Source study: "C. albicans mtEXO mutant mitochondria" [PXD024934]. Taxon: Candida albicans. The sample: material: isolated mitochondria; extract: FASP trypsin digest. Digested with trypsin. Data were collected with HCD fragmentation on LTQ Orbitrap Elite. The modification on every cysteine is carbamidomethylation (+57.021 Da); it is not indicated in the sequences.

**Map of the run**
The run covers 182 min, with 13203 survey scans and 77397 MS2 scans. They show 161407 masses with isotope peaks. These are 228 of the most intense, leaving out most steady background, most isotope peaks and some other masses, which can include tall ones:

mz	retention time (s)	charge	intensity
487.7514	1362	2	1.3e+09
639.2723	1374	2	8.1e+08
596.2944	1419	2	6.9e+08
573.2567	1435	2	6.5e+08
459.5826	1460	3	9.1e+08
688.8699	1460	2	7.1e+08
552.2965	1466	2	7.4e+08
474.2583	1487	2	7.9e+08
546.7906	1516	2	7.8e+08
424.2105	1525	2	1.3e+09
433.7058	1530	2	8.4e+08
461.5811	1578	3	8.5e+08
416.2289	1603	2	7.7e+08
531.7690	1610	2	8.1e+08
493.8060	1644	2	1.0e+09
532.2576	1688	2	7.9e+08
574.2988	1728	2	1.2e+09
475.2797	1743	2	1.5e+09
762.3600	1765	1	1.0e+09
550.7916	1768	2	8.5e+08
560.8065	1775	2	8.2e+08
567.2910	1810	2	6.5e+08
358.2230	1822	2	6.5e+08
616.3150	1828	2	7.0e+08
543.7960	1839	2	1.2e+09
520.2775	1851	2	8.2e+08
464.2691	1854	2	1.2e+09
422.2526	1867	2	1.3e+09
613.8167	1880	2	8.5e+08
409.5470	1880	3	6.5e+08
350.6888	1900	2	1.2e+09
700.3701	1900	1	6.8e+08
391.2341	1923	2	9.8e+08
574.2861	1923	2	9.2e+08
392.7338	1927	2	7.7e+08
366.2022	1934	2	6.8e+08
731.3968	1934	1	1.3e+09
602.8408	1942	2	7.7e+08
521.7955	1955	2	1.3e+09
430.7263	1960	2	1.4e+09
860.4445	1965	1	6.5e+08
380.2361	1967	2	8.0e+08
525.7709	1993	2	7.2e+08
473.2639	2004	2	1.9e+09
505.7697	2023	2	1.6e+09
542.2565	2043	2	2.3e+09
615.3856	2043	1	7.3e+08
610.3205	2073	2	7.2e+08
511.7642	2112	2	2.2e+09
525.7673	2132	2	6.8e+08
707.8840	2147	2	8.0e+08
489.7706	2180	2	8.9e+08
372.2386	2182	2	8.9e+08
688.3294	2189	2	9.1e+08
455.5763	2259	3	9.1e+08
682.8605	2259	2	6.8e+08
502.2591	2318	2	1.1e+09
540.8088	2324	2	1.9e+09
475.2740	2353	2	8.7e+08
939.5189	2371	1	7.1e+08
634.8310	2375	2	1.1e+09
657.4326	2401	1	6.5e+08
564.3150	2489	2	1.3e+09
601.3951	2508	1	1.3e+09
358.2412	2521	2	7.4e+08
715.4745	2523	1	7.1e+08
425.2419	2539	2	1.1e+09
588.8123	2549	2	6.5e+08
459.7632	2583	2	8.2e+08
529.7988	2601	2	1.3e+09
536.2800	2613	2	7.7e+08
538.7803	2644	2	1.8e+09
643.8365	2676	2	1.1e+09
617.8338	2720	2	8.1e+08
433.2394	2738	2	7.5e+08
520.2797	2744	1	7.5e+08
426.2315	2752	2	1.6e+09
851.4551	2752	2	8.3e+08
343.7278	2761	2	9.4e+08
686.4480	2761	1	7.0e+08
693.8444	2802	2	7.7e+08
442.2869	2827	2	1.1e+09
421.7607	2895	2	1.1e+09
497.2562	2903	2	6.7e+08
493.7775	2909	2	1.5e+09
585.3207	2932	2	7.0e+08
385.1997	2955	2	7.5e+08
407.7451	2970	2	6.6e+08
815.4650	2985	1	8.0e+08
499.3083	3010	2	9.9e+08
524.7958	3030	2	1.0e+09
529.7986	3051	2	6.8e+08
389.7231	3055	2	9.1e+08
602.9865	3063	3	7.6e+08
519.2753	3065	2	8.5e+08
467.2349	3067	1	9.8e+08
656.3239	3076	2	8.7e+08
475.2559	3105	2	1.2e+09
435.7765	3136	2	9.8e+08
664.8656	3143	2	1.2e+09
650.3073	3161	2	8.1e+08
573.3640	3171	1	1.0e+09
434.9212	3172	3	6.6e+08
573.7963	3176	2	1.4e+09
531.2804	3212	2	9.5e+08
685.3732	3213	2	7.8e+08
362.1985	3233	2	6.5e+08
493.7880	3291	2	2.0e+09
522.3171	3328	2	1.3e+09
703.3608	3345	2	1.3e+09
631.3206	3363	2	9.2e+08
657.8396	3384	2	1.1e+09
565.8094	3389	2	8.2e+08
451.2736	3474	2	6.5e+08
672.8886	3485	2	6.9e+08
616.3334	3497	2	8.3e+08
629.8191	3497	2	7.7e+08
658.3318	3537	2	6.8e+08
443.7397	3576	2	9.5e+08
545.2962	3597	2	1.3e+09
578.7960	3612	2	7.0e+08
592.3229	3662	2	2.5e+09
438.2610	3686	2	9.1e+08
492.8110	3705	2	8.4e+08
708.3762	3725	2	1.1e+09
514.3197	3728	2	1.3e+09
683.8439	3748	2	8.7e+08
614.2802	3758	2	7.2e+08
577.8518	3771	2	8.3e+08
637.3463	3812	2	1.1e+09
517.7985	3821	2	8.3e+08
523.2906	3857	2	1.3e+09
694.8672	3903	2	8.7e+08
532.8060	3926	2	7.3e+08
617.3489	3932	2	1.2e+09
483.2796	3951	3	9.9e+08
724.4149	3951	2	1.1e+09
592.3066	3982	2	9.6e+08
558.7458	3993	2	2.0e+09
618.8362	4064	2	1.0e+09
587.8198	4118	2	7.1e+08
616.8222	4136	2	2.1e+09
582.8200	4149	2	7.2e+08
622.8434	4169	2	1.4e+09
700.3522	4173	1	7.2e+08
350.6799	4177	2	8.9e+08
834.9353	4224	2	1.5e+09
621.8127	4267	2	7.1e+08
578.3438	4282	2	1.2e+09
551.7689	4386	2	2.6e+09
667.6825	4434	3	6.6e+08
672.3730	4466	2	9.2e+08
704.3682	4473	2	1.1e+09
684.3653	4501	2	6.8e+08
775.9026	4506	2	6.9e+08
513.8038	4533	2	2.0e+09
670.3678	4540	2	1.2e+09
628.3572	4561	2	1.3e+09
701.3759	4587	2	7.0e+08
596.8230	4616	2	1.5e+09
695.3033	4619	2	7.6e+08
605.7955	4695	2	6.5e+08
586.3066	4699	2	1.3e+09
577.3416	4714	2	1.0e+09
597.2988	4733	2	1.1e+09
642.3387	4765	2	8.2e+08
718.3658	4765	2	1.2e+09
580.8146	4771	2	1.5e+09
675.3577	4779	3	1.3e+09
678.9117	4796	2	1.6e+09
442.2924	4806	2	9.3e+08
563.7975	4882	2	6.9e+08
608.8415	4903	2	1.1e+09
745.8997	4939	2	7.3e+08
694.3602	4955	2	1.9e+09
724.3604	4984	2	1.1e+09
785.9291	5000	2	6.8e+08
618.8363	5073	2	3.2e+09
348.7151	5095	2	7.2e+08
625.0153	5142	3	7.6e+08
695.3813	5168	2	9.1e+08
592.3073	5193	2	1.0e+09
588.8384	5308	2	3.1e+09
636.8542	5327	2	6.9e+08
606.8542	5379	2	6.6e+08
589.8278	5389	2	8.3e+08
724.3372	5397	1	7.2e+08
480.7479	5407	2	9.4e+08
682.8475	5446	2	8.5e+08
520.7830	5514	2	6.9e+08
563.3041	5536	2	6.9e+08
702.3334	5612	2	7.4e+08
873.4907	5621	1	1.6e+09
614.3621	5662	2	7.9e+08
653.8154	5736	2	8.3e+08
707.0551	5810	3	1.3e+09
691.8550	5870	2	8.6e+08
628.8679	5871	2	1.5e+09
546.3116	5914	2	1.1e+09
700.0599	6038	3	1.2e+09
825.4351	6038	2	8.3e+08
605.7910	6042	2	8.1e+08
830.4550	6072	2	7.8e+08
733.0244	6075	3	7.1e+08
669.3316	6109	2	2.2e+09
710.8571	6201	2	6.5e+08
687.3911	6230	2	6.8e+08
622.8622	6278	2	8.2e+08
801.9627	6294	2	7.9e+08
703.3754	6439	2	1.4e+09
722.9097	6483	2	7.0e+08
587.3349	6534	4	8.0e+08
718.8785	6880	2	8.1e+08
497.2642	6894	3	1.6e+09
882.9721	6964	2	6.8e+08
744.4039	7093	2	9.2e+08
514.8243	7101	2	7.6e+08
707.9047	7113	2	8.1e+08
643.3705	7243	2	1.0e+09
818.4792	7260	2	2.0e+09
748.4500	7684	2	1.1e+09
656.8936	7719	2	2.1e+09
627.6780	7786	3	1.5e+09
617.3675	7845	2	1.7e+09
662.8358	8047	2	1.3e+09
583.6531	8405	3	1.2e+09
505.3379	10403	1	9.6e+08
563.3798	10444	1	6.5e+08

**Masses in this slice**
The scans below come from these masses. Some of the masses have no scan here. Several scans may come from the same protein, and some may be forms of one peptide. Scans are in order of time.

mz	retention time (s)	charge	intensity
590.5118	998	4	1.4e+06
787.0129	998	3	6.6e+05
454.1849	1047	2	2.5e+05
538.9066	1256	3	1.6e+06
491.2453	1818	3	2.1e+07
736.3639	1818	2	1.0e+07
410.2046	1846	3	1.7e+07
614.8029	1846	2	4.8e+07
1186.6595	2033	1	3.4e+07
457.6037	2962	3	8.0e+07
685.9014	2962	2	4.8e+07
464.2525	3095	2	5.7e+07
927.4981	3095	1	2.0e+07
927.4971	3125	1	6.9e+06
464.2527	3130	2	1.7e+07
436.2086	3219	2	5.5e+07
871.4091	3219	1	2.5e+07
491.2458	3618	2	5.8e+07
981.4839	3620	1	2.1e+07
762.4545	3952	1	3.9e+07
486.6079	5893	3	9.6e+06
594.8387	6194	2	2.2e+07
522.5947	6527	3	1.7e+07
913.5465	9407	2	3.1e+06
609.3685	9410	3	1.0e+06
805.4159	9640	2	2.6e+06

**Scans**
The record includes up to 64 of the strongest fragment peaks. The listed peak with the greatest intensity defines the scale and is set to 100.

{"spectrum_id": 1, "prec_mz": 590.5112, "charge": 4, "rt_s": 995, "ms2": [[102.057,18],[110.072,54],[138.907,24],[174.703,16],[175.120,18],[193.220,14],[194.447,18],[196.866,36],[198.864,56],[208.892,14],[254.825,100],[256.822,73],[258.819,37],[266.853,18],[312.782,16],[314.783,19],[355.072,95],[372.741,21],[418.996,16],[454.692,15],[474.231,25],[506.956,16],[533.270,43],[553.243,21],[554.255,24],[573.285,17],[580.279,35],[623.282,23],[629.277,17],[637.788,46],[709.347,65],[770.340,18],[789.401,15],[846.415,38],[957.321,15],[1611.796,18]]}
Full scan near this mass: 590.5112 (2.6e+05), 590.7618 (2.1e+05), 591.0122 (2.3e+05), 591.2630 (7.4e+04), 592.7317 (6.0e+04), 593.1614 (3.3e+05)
Explained peaks: 709.347 -> y7, 110.072 -> immonium H, 637.788 -> y12^2+, 846.415 -> y8, 580.279 -> y11^2+, 554.255 -> b5, 623.282 -> b6-H2O, 770.340 -> b7, 102.057 -> immonium E, 175.120 -> y1, 629.277 -> y12-NH3^2+
Possible sequences: {"LTHDSSENSNDGQQHSTSTASR": "strong"}
From: Suppressor of lethality of KEX2 GAS1 double null mutant protein 1 (CAALFM_C404560CA, A0A1D8PM45)

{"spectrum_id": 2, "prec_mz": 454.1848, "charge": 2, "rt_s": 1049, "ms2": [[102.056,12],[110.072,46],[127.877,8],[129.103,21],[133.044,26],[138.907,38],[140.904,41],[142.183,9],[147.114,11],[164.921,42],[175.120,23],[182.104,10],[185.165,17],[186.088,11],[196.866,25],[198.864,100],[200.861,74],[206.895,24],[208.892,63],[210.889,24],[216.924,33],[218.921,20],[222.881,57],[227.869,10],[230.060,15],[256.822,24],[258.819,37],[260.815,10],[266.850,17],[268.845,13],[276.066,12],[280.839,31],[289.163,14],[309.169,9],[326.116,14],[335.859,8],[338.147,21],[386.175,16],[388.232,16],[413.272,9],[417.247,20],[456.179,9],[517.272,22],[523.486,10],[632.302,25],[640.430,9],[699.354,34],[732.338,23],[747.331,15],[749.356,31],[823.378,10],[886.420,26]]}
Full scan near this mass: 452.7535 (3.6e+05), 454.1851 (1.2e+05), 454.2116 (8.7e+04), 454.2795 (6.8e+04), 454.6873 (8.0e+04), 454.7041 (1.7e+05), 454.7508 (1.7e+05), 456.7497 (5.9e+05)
Explained peaks: 133.044 -> a1, 632.302 -> y5, 175.120 -> y1, 517.272 -> y4, 388.232 -> y3, 747.331 -> y6, 289.163 -> y2, 102.056 -> immonium E, 276.066 -> b2
Possible sequences: {"CDDEVNR": "strong"}
From: Ras-related protein SEC4 (SEC4, P0CY31)

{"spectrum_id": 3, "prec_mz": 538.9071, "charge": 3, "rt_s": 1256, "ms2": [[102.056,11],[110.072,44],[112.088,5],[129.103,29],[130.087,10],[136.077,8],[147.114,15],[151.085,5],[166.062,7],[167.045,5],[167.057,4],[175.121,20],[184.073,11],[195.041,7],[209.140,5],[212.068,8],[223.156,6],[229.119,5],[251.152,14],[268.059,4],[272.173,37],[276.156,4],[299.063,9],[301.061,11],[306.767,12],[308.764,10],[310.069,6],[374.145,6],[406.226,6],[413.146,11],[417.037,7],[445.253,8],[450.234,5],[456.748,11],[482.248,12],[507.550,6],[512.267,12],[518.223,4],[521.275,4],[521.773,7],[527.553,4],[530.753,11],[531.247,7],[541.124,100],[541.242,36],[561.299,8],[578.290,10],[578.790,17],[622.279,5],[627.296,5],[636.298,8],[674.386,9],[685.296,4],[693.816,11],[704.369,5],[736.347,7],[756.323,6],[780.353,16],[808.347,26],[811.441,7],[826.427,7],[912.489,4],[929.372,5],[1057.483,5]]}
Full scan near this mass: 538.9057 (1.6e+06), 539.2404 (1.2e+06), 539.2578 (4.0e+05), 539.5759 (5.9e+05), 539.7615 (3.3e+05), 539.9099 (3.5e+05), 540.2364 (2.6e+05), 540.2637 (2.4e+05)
Explained peaks: 110.072 -> immonium H, 129.103 -> y1-H2O, 578.790 -> y9^2+, 147.114 -> y1, 512.267 -> y8-H2O^2+, 693.816 -> y11^2+, 102.056 -> immonium E, 456.748 -> y7^2+, 130.087 -> y1-NH3, 674.386 -> y5, 212.068 -> b2-NH3, 636.298 -> y10^2+, 561.299 -> y4, 811.441 -> y6, 406.226 -> y6^2+, 627.296 -> y10-H2O^2+, 112.088 -> immonium R-NH3, 685.296 -> y11-NH3^2+, 912.489 -> y7, 276.156 -> y2, 521.275 -> y8^2+
Possible sequences: {"NNDDDETHIREEK": "very strong"}
From: Suppressor of lethality of KEX2 GAS1 double null mutant protein 1 (CAALFM_C404560CA, A0A1D8PM45)

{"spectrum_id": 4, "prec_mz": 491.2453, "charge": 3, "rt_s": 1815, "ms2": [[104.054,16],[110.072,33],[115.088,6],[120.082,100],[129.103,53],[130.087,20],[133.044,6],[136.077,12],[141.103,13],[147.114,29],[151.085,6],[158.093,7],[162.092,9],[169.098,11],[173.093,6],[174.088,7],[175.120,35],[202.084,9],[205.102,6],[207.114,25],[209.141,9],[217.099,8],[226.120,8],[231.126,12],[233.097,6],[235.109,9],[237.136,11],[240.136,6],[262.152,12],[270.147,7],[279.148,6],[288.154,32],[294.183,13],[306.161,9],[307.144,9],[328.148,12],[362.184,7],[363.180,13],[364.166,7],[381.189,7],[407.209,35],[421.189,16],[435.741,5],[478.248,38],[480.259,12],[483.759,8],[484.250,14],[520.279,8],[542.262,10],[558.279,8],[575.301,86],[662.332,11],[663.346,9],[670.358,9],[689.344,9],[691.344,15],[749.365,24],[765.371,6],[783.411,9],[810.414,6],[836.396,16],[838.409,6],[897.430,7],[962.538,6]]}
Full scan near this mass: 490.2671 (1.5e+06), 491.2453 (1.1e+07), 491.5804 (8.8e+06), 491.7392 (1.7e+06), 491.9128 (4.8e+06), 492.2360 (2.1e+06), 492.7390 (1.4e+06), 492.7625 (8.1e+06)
Explained peaks: 575.301 -> y5, 478.248 -> y4, 407.209 -> y3, 175.120 -> y1, 110.072 -> immonium H, 288.154 -> y5^2+, 104.054 -> immonium M, 363.180 -> b3-H2O, 480.259 -> b4, 689.344 -> y6, 306.161 -> y2, 558.279 -> y5-NH3, 226.120 -> b2-H2O, 364.166 -> b3-NH3, 158.093 -> y1-NH3, 381.189 -> b3, 897.430 -> b8, 270.147 -> int(PAT), 765.371 -> b7-H2O, 279.148 -> y5-H2O^2+
Possible sequences: {"DKHVMTANPATMR": "very strong"}
From: Large ribosomal subunit protein mL53 (CAALFM_CR05150WA, A0A1D8PSW9)

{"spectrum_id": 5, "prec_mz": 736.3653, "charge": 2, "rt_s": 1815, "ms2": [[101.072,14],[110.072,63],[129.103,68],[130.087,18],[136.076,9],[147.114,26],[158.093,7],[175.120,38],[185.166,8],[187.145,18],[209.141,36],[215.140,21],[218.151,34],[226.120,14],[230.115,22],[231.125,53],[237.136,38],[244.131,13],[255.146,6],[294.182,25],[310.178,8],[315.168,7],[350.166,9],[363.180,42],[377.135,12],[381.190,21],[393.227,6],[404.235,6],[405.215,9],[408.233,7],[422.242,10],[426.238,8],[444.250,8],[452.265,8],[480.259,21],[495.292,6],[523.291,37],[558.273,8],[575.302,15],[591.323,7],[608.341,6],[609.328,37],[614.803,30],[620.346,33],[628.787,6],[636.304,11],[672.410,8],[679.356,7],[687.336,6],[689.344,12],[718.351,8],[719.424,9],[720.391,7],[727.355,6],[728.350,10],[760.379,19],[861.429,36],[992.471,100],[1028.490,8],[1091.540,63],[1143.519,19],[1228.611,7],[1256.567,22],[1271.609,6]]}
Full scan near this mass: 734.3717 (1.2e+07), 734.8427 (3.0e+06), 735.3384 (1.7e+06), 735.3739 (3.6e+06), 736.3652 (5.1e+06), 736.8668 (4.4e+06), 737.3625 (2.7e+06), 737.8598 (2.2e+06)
The same neutral mass as scan 4, at another charge and at about the same time. The peaks in common include scan 4's b3, b4, y1, y5 and y6.
Explained peaks: 992.471 -> y9, 1091.540 -> y10, 110.072 -> immonium H, 363.180 -> b3-H2O, 175.120 -> y1, 237.136 -> int(HV), 861.429 -> y8, 209.141 -> int(HV-CO), 614.803 -> y11^2+, 381.190 -> b3, 480.259 -> b4, 760.379 -> y7, 575.302 -> y5, 226.120 -> b2-H2O, 244.131 -> b2, 689.344 -> y6, 558.273 -> y5-NH3, 452.265 -> a4, 158.093 -> y1-NH3, 727.355 -> prec-H2O^2+
Possible sequences: {"DKHVMTANPATMR": "very strong"}
From: Large ribosomal subunit protein mL53 (CAALFM_CR05150WA, A0A1D8PSW9)

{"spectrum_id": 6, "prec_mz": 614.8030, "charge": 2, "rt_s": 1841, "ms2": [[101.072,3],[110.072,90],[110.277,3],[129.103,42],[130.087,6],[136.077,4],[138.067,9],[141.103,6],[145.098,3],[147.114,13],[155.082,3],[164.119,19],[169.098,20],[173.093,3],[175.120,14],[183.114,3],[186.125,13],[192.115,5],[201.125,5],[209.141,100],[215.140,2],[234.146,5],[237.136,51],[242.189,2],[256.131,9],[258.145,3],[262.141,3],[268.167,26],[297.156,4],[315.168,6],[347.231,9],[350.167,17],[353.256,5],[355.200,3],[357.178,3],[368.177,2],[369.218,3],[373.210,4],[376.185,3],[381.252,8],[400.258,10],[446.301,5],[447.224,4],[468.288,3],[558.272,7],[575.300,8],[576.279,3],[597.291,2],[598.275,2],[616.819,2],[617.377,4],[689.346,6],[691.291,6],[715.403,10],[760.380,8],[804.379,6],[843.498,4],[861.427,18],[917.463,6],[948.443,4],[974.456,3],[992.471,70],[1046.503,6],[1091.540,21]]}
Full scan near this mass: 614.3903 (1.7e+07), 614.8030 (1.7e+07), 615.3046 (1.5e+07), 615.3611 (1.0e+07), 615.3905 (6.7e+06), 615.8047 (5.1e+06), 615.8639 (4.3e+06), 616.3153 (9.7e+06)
Compared with scan 4, this peptide measures about 243.12 Da lighter. Shared peaks include that scan's y1, y5 and y6. Moved by the same mass: that scan's b4 to 237.136 (b2 here).
Explained peaks: 209.141 -> a2, 110.072 -> immonium H, 992.471 -> y9, 237.136 -> b2, 1091.540 -> y10, 169.098 -> int(PA), 861.427 -> y8, 350.167 -> b3-H2O, 175.120 -> y1, 575.300 -> y5, 760.380 -> y7, 558.272 -> y5-NH3, 141.103 -> int(PA-CO), 689.346 -> y6, 376.185 -> b7^2+, 155.082 -> int(TA-H2O), 974.456 -> y9-H2O, 145.098 -> int(TA-CO), 173.093 -> int(TA), 368.177 -> b3
Possible sequences: {"HVMTANPATMR": "very strong"}
From: Large ribosomal subunit protein mL53 (CAALFM_CR05150WA, A0A1D8PSW9)

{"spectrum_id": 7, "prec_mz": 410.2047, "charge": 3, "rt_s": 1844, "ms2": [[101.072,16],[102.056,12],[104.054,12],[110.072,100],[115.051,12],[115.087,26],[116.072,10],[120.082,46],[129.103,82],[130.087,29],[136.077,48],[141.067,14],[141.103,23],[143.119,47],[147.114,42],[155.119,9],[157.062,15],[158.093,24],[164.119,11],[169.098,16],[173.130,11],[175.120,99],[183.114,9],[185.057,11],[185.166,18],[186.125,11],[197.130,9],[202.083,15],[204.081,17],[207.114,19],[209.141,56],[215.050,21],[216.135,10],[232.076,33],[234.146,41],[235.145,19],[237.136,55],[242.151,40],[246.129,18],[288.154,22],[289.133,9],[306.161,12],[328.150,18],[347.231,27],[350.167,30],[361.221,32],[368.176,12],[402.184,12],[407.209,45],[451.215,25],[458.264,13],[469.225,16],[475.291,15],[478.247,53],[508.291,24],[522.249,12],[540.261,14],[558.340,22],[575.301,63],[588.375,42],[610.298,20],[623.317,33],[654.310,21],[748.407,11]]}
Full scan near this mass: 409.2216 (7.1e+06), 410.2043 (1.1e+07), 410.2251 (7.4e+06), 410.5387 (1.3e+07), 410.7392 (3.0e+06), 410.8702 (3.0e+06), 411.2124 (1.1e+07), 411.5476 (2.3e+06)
Same neutral mass as scan 6, at another charge and at about the same time. Shared peaks include that scan's b2, b3, y1 and y5.
Explained peaks: 110.072 -> immonium H, 175.120 -> y1, 575.301 -> y5, 209.141 -> a2, 237.136 -> b2, 478.247 -> y4, 407.209 -> y3, 350.167 -> b3-H2O, 451.215 -> b4-H2O, 158.093 -> y1-NH3, 288.154 -> y5^2+, 654.310 -> b6, 469.225 -> b4, 540.261 -> b5, 104.054 -> immonium M, 306.161 -> y2, 522.249 -> b5-H2O, 368.176 -> b3, 289.133 -> y2-NH3
Possible sequences: {"HVMTANPATMR": "very strong"}
From: Large ribosomal subunit protein mL53 (CAALFM_CR05150WA, A0A1D8PSW9)

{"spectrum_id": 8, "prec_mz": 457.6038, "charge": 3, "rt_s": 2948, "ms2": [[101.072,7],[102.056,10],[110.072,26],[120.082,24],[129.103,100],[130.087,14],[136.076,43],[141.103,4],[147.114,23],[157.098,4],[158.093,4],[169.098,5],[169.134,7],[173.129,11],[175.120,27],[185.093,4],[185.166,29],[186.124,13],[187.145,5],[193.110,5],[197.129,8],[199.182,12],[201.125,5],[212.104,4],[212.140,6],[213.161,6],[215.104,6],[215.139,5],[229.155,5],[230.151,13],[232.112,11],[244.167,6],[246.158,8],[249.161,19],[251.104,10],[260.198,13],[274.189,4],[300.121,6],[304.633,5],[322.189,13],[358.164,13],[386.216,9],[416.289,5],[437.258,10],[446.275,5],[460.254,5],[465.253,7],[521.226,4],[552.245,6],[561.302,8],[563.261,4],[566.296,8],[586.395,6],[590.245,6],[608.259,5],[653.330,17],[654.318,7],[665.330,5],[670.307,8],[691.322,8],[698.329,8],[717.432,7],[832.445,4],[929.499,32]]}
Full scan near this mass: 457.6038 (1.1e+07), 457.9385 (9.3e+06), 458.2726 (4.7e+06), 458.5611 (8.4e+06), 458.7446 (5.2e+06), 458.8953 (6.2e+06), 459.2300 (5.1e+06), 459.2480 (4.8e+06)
Explained peaks: 129.103 -> y1-H2O, 929.499 -> y8, 185.166 -> a2, 147.114 -> y1, 130.087 -> y1-NH3, 260.198 -> y2, 102.056 -> immonium E, 101.072 -> immonium Q, 465.253 -> y8^2+, 213.161 -> b2, 832.445 -> y7
Possible sequences: {"VLTKPSDIQEIK": "strong"}
From: Large ribosomal subunit protein mL53 (CAALFM_CR05150WA, A0A1D8PSW9)

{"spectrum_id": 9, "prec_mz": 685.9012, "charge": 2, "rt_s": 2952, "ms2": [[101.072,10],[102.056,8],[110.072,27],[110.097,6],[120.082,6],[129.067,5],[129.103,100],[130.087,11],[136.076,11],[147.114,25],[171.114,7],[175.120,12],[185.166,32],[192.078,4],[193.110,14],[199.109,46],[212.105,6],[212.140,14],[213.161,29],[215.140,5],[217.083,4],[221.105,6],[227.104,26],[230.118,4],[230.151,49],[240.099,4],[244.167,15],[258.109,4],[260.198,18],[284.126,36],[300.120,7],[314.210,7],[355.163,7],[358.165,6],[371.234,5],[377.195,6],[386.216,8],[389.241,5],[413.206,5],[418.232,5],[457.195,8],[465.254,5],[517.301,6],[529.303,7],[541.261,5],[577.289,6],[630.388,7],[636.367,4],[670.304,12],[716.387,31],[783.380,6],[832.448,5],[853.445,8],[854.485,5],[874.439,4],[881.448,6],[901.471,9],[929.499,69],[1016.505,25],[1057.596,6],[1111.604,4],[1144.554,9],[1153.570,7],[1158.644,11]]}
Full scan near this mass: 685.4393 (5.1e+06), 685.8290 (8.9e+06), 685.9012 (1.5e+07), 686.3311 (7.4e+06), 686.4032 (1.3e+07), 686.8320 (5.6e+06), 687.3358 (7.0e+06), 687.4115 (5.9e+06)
The same neutral mass as scan 8, at another charge and at about the same time. The peaks in common include that scan's b2, y1, y2, y7, y8 and y8^2+.
Explained peaks: 129.103 -> y1-H2O, 929.499 -> y8, 185.166 -> a2, 213.161 -> b2, 147.114 -> y1, 260.198 -> y2, 670.304 -> int(PSDIQE), 130.087 -> y1-NH3, 1158.644 -> y10, 101.072 -> immonium Q, 102.056 -> immonium E, 529.303 -> y9^2+, 300.120 -> int(PSD), 314.210 -> b3, 630.388 -> y5, 517.301 -> y4, 1057.596 -> y9, 413.206 -> int(PSDI), 389.241 -> y3, 541.261 -> int(PSDIQ), 371.234 -> y3-H2O, 465.254 -> y8^2+, 832.448 -> y7, 636.367 -> y11^2+, 1111.604 -> b10
Possible sequences: {"VLTKPSDIQEIK": "very strong"}
From: Large ribosomal subunit protein mL53 (CAALFM_CR05150WA, A0A1D8PSW9)

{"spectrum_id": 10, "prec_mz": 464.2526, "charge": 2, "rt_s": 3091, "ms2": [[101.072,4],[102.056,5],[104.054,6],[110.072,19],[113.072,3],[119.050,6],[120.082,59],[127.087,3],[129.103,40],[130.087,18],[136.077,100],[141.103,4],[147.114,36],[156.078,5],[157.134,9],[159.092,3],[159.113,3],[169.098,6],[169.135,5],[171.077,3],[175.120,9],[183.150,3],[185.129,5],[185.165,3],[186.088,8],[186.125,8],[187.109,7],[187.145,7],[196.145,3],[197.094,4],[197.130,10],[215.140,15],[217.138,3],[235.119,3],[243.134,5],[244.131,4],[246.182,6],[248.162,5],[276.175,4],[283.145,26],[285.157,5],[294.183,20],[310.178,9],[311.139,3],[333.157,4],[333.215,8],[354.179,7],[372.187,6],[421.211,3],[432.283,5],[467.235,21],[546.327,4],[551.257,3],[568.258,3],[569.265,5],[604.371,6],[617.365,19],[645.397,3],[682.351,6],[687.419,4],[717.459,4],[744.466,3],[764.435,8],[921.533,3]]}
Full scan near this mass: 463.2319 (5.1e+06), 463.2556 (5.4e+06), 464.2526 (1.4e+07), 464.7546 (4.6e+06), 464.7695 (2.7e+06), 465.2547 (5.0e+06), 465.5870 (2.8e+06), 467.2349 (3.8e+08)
Explained peaks: 136.077 -> immonium Y, 120.082 -> immonium F, 129.103 -> y1-H2O, 147.114 -> y1, 283.145 -> a2, 617.365 -> y6, 130.087 -> y1-NH3, 764.435 -> y7, 333.215 -> y3, 186.088 -> int(AN), 354.179 -> a3, 187.109 -> int(VS), 372.187 -> int(ANVS), 246.182 -> y2, 169.098 -> int(VS-H2O), 432.283 -> y4, 285.157 -> int(ANV), 546.327 -> y5, 333.157 -> int(FAN), 311.139 -> b2, 159.113 -> int(VS-CO)
Possible sequences: {"YFANVSVK": "very strong"}
From: Large ribosomal subunit protein mL53 (CAALFM_CR05150WA, A0A1D8PSW9)

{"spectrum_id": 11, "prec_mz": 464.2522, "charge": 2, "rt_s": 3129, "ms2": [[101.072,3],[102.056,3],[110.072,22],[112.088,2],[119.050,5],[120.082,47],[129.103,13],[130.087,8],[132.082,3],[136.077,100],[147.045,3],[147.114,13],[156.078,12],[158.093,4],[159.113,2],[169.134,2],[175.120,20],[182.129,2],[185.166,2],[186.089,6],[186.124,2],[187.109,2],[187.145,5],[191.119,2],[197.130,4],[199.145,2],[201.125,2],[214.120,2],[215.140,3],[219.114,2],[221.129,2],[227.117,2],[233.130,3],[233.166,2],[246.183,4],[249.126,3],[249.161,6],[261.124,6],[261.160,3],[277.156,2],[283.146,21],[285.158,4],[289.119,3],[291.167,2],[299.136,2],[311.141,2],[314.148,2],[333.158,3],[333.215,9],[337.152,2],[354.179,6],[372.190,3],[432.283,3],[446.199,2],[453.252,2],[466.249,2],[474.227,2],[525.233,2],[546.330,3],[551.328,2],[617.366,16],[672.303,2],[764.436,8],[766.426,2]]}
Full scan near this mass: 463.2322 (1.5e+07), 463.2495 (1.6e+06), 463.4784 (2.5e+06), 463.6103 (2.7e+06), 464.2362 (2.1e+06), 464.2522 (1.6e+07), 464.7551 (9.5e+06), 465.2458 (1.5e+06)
Same precursor as scan 10. Shared peaks include that scan's b2, y1, y2, y3, y4, y5, y6 and y7.
Explained peaks: 136.077 -> immonium Y, 120.082 -> immonium F, 283.146 -> a2, 617.366 -> y6, 147.114 -> y1, 129.103 -> y1-H2O, 333.215 -> y3, 130.087 -> y1-NH3, 764.436 -> y7, 186.089 -> int(AN), 158.093 -> int(AN-CO), 285.158 -> int(ANV), 246.183 -> y2, 372.190 -> int(ANVS), 333.158 -> int(FAN), 432.283 -> y4, 546.330 -> y5, 186.124 -> int(NV-CO), 311.141 -> b2, 214.120 -> int(NV), 191.119 -> int(FA-CO), 187.109 -> int(VS), 159.113 -> int(VS-CO), 219.114 -> int(FA)
Possible sequences: {"YFANVSVK": "very strong"}
From: Large ribosomal subunit protein mL53 (CAALFM_CR05150WA, A0A1D8PSW9)

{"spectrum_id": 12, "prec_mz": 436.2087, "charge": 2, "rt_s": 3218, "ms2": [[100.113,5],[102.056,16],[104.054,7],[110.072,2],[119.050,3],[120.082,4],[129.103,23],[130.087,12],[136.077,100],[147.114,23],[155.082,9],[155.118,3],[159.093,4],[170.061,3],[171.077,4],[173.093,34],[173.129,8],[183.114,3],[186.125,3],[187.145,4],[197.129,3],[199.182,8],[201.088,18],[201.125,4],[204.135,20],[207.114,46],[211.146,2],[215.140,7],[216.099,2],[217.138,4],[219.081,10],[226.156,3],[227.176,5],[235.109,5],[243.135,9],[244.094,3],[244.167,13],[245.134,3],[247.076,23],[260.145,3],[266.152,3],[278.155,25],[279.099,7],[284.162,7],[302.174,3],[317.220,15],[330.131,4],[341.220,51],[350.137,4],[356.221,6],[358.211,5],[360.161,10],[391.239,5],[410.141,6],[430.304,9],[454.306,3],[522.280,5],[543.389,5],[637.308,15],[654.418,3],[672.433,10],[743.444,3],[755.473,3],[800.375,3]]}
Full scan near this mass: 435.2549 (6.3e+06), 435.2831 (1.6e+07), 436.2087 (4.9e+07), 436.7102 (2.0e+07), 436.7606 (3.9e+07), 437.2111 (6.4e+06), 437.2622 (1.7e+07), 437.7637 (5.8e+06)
Explained peaks: 136.077 -> immonium Y, 207.114 -> a2, 278.155 -> y2, 129.103 -> y1-H2O, 147.114 -> y1, 637.308 -> y5, 130.087 -> y1-NH3, 360.161 -> int(DMI), 104.054 -> immonium M, 410.141 -> int(YDM), 391.239 -> y3, 235.109 -> b2, 522.280 -> y4, 350.137 -> b3, 800.375 -> y6, 260.145 -> y2-H2O
Possible sequences: {"AYDMIMK": "very strong"}
From: Ras-related protein SEC4 (SEC4, P0CY31)
Apparently also in the isolation window: AEEILLGK, charge 2, m/z 436.76; its peaks: 201.088 -> b2, 204.135 -> y2, 317.220 -> y3, 330.131 -> b3, 430.304 -> y4, 543.389 -> y5, 672.433 -> y6

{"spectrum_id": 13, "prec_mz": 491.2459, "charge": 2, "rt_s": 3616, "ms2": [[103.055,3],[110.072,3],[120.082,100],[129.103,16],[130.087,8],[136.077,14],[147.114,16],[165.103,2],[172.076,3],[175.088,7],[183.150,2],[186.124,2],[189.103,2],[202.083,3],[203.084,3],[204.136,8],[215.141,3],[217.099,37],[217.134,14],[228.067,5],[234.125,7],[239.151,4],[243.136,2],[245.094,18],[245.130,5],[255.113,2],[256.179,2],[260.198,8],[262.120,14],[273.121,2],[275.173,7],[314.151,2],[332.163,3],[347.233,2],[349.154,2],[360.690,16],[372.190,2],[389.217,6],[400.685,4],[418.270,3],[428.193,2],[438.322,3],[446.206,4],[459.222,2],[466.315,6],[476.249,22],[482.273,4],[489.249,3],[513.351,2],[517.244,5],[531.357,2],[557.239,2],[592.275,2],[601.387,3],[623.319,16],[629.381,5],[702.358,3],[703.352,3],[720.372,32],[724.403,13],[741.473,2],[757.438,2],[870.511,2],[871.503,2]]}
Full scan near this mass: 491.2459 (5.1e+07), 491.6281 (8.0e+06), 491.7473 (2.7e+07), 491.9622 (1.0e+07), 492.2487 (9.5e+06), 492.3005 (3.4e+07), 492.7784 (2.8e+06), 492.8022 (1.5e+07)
Explained peaks: 120.082 -> immonium F, 720.372 -> y7, 476.249 -> y5, 245.094 -> b2-NH3, 360.690 -> y7^2+, 623.319 -> y6, 129.103 -> y1-H2O, 147.114 -> y1, 262.120 -> b2, 217.134 -> int(PF-CO), 204.136 -> y2, 130.087 -> y1-NH3, 275.173 -> y3, 234.125 -> a2, 389.217 -> y4, 517.244 -> int(PFSNA), 245.130 -> int(PF), 446.206 -> int(NPFS), 703.352 -> y7-NH3, 332.163 -> int(PFS), 702.358 -> y7-H2O, 202.083 -> int(SN), 186.124 -> y2-H2O, 314.151 -> int(PFS-H2O), 273.121 -> int(SNA), 459.222 -> y5-NH3, 372.190 -> y4-NH3, 349.154 -> int(FSN)
Possible sequences: {"FNPFSNAGK": "very strong"}
From: Large ribosomal subunit protein mL53 (CAALFM_CR05150WA, A0A1D8PSW9)

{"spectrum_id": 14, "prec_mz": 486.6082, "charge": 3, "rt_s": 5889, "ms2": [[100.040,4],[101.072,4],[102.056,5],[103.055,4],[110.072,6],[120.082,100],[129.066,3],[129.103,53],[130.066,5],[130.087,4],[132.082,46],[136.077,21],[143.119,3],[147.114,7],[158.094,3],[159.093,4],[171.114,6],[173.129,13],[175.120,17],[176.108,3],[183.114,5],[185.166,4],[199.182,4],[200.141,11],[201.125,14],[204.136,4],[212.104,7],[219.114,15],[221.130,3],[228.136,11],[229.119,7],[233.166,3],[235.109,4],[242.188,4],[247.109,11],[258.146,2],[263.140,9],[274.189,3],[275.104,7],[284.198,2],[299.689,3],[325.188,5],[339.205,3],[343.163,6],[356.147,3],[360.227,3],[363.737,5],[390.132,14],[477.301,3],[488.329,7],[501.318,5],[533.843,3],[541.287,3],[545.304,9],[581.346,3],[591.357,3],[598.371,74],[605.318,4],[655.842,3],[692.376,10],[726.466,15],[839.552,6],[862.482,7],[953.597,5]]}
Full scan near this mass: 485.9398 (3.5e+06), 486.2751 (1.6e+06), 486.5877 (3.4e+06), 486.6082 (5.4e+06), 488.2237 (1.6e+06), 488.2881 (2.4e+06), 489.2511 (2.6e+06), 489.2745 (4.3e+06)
Explained peaks: none made
Possible sequences: unknown

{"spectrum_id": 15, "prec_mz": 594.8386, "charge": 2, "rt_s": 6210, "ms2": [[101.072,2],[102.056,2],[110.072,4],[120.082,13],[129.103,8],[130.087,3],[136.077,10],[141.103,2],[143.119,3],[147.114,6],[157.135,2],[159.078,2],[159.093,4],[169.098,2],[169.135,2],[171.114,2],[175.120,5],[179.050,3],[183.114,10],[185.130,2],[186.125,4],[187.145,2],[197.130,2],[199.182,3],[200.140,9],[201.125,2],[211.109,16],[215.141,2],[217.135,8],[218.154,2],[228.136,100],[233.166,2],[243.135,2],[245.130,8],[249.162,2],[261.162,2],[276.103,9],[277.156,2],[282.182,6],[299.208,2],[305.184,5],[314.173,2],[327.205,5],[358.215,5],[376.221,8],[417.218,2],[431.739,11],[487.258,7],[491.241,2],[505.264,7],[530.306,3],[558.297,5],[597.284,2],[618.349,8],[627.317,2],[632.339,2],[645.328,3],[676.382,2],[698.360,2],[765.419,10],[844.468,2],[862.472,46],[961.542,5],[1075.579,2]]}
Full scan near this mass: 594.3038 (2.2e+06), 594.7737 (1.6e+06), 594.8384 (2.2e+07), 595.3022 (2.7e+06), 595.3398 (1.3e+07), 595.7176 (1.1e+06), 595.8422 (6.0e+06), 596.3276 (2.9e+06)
Explained peaks: 228.136 -> b2, 862.472 -> y8, 211.109 -> b2-NH3, 120.082 -> immonium F, 431.739 -> y8^2+, 765.419 -> y7, 200.140 -> a2, 245.130 -> int(PF), 618.349 -> y6, 217.135 -> int(PF-CO), 129.103 -> y1-H2O, 376.221 -> y4, 487.258 -> y5-H2O, 505.264 -> y5, 147.114 -> y1, 358.215 -> y4-H2O, 327.205 -> b3, 961.542 -> y9, 305.184 -> y3, 558.297 -> int(PFLEA), 645.328 -> int(PFLEAS), 130.087 -> y1-NH3, 102.056 -> immonium E, 215.141 -> int(LE-CO), 1075.579 -> y10, 844.468 -> y8-H2O, 201.125 -> y2-NH3, 169.135 -> int(VP-CO), 243.135 -> int(LE), 218.154 -> y2, 197.130 -> int(VP), 314.173 -> int(LEA), 159.078 -> int(AS), 261.162 -> int(FL), 299.208 -> a3, 233.166 -> int(FL-CO)
Possible sequences: {"LNVPFLEASAK": "very strong"}
From: Ras-related protein SEC4 (SEC4, P0CY31)

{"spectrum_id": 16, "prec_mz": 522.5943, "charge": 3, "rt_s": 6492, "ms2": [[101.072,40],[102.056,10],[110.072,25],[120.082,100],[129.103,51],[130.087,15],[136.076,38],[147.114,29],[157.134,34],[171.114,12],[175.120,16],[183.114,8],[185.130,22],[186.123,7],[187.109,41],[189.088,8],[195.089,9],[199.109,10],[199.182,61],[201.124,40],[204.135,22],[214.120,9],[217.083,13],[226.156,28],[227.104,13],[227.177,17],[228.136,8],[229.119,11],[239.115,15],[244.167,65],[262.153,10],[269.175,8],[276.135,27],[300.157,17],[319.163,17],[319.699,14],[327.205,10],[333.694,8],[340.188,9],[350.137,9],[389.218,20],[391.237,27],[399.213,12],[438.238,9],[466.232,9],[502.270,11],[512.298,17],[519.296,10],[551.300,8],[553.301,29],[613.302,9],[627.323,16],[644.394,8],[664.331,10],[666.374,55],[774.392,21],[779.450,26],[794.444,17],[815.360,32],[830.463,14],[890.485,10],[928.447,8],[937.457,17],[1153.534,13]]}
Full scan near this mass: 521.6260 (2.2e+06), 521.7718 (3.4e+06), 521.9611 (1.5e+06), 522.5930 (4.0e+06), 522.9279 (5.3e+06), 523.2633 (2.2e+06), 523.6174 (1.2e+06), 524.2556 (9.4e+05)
Explained peaks: 120.082 -> immonium F, 136.076 -> immonium Y, 157.134 -> a2, 110.072 -> immonium H, 185.130 -> b2, 774.392 -> y6, 937.457 -> y7, 300.157 -> b3, 512.298 -> y4, 175.120 -> y1, 627.323 -> y5, 1153.534 -> y9, 399.213 -> y3, 262.153 -> y2, 102.056 -> immonium E
Possible sequences: {"LADLSEYFDIHSR": "very strong"}
From: Large ribosomal subunit protein mL53 (CAALFM_CR05150WA, A0A1D8PSW9)

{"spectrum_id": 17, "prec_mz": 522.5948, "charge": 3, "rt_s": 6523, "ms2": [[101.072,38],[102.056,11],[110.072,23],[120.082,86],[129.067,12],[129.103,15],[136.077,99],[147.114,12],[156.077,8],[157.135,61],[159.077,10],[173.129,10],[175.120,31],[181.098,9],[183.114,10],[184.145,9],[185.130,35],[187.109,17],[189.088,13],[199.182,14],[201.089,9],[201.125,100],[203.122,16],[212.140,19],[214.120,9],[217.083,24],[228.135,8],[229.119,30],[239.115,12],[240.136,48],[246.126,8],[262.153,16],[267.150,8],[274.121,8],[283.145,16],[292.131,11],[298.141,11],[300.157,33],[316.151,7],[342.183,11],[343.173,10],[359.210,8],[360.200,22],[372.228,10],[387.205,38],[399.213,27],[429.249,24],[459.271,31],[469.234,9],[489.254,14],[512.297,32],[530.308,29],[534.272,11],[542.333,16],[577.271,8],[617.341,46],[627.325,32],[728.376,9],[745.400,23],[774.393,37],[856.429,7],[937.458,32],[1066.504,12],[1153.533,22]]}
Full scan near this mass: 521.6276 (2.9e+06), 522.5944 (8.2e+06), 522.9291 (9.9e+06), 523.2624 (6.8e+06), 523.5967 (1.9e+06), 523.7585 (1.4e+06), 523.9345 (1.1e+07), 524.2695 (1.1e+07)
Same precursor as scan 16. Shared peaks include scan 16's y1, y2, y3, y4, y5, y6, y7 and y9.
Explained peaks: 201.125 -> int(LS), 136.077 -> immonium Y, 120.082 -> immonium F, 157.135 -> a2, 774.393 -> y6, 185.130 -> b2, 300.157 -> b3, 937.458 -> y7, 627.325 -> y5, 512.297 -> y4, 175.120 -> y1, 229.119 -> int(DL), 399.213 -> y3, 217.083 -> int(SE), 110.072 -> immonium H, 1153.533 -> y9, 262.153 -> y2, 189.088 -> int(SE-CO), 1066.504 -> y8, 102.056 -> immonium E, 298.141 -> int(DLS-H2O), 183.114 -> int(LS-H2O), 173.129 -> int(LS-CO), 469.234 -> y7^2+, 577.271 -> y9^2+, 316.151 -> int(DLS)
Possible sequences: {"LADLSEYFDIHSR": "very strong"}
From: Large ribosomal subunit protein mL53 (CAALFM_CR05150WA, A0A1D8PSW9)

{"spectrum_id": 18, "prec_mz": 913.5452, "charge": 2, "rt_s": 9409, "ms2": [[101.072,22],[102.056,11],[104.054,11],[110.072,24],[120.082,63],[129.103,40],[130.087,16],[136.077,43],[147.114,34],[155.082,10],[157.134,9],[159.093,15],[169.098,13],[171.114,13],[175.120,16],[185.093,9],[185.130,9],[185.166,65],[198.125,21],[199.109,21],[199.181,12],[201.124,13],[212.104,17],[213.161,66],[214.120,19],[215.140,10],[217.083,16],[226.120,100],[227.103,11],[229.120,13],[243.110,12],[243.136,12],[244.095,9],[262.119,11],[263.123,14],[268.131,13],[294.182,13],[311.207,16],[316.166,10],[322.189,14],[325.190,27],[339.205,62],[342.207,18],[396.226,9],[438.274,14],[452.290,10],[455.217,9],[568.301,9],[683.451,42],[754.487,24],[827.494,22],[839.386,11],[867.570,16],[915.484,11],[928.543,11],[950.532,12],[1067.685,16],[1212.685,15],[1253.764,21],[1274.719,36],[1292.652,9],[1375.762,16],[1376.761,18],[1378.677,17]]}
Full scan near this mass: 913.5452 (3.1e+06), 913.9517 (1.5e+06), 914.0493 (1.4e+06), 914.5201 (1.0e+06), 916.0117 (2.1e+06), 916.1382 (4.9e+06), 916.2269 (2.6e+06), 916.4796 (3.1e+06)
Explained peaks: 213.161 -> b2, 185.166 -> a2, 120.082 -> immonium F, 683.451 -> y6, 129.103 -> y1-H2O, 147.114 -> y1, 325.190 -> int(PNL), 754.487 -> y7, 1253.764 -> y12, 867.570 -> y8, 130.087 -> y1-NH3, 1067.685 -> y10, 438.274 -> int(PNLL), 102.056 -> immonium E, 396.226 -> int(LAPN)
Possible sequences: {"LVVNFGESLLAPNLLVK": "strong"}
From: Uncharacterized protein (CAALFM_C206030WA, A0A1D8PHJ1)

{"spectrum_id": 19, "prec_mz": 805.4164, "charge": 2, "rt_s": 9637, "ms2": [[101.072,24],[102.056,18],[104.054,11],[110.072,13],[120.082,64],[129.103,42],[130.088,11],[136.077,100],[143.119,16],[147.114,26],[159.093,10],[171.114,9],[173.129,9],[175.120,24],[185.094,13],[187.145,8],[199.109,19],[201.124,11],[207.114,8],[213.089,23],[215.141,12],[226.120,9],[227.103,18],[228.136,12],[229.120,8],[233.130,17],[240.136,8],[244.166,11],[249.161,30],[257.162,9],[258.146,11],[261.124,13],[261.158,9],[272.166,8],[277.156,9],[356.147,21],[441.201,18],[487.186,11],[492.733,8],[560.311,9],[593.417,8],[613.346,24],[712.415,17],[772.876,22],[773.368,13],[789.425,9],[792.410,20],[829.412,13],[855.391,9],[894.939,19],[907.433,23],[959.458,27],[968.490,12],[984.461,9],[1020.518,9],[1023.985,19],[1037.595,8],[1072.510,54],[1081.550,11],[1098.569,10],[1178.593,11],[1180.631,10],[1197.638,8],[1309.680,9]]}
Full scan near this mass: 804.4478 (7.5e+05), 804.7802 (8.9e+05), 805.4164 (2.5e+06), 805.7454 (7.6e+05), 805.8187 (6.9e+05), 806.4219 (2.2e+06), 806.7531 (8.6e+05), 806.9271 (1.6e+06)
Explained peaks: 136.077 -> immonium Y, 101.072 -> a2, 175.120 -> y1, 104.054 -> immonium M, 1081.550 -> y9, 1180.631 -> y10, 855.391 -> y7
Possible sequences: {"GAMGIVLIYDVTDSR": "weak"}
From: Ras-related protein SEC4 (SEC4, P0CY31), if the peptide is right

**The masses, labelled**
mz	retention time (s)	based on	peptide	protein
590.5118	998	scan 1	LTHDSSENSNDGQQHSTSTASR	Suppressor of lethality of KEX2 GAS1 double null mutant protein 1 (A0A1D8PM45)
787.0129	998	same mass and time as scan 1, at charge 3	LTHDSSENSNDGQQHSTSTASR	Suppressor of lethality of KEX2 GAS1 double null mutant protein 1 (A0A1D8PM45)
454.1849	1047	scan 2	CDDEVNR	SEC4
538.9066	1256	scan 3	NNDDDETHIREEK	Suppressor of lethality of KEX2 GAS1 double null mutant protein 1 (A0A1D8PM45)
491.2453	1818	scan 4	DKHVMTANPATMR	Large ribosomal subunit protein mL53 (A0A1D8PSW9)
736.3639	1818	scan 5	DKHVMTANPATMR	Large ribosomal subunit protein mL53 (A0A1D8PSW9)
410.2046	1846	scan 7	HVMTANPATMR	Large ribosomal subunit protein mL53 (A0A1D8PSW9)
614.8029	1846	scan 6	HVMTANPATMR	Large ribosomal subunit protein mL53 (A0A1D8PSW9)
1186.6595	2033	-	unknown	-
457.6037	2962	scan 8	VLTKPSDIQEIK	Large ribosomal subunit protein mL53 (A0A1D8PSW9)
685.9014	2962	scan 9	VLTKPSDIQEIK	Large ribosomal subunit protein mL53 (A0A1D8PSW9)
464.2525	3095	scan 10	YFANVSVK	Large ribosomal subunit protein mL53 (A0A1D8PSW9)
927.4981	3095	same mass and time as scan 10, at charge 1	YFANVSVK	Large ribosomal subunit protein mL53 (A0A1D8PSW9)
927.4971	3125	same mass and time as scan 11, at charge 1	YFANVSVK	Large ribosomal subunit protein mL53 (A0A1D8PSW9)
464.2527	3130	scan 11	YFANVSVK	Large ribosomal subunit protein mL53 (A0A1D8PSW9)
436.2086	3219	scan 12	AYDMIMK	SEC4
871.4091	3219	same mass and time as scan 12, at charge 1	AYDMIMK	SEC4
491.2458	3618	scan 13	FNPFSNAGK	Large ribosomal subunit protein mL53 (A0A1D8PSW9)
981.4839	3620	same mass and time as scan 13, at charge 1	FNPFSNAGK	Large ribosomal subunit protein mL53 (A0A1D8PSW9)
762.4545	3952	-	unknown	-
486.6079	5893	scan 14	unknown	-
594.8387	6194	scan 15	LNVPFLEASAK	SEC4
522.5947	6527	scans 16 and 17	LADLSEYFDIHSR	Large ribosomal subunit protein mL53 (A0A1D8PSW9)
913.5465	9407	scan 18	LVVNFGESLLAPNLLVK	Uncharacterized protein (A0A1D8PHJ1)
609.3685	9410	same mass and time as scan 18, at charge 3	LVVNFGESLLAPNLLVK	Uncharacterized protein (A0A1D8PHJ1)
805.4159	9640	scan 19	GAMGIVLIYDVTDSR (uncertain)	SEC4, if the peptide is right

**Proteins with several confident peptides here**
- Scans 1 and 3: 2 peptides of Suppressor of lethality of KEX2 GAS1 double null mutant protein 1 (CAALFM_C404560CA, A0A1D8PM45). These scans cover residues 69-103 of its 282 residues.
- Scans 2, 12 and 15: 3 peptides of Ras-related protein SEC4 (SEC4, P0CY31). These scans cover residues 10-16, 129-135 and 149-159 of its 210 residues. Scan 19 may belong here too.
- Scans 4, 5, 6, 7, 8, 9, 10, 11, 13, 16 and 17: 6 peptides of Large ribosomal subunit protein mL53 (CAALFM_CR05150WA, A0A1D8PSW9). These scans cover residues 5-21, 40-51 and 56-81 of its 91 residues.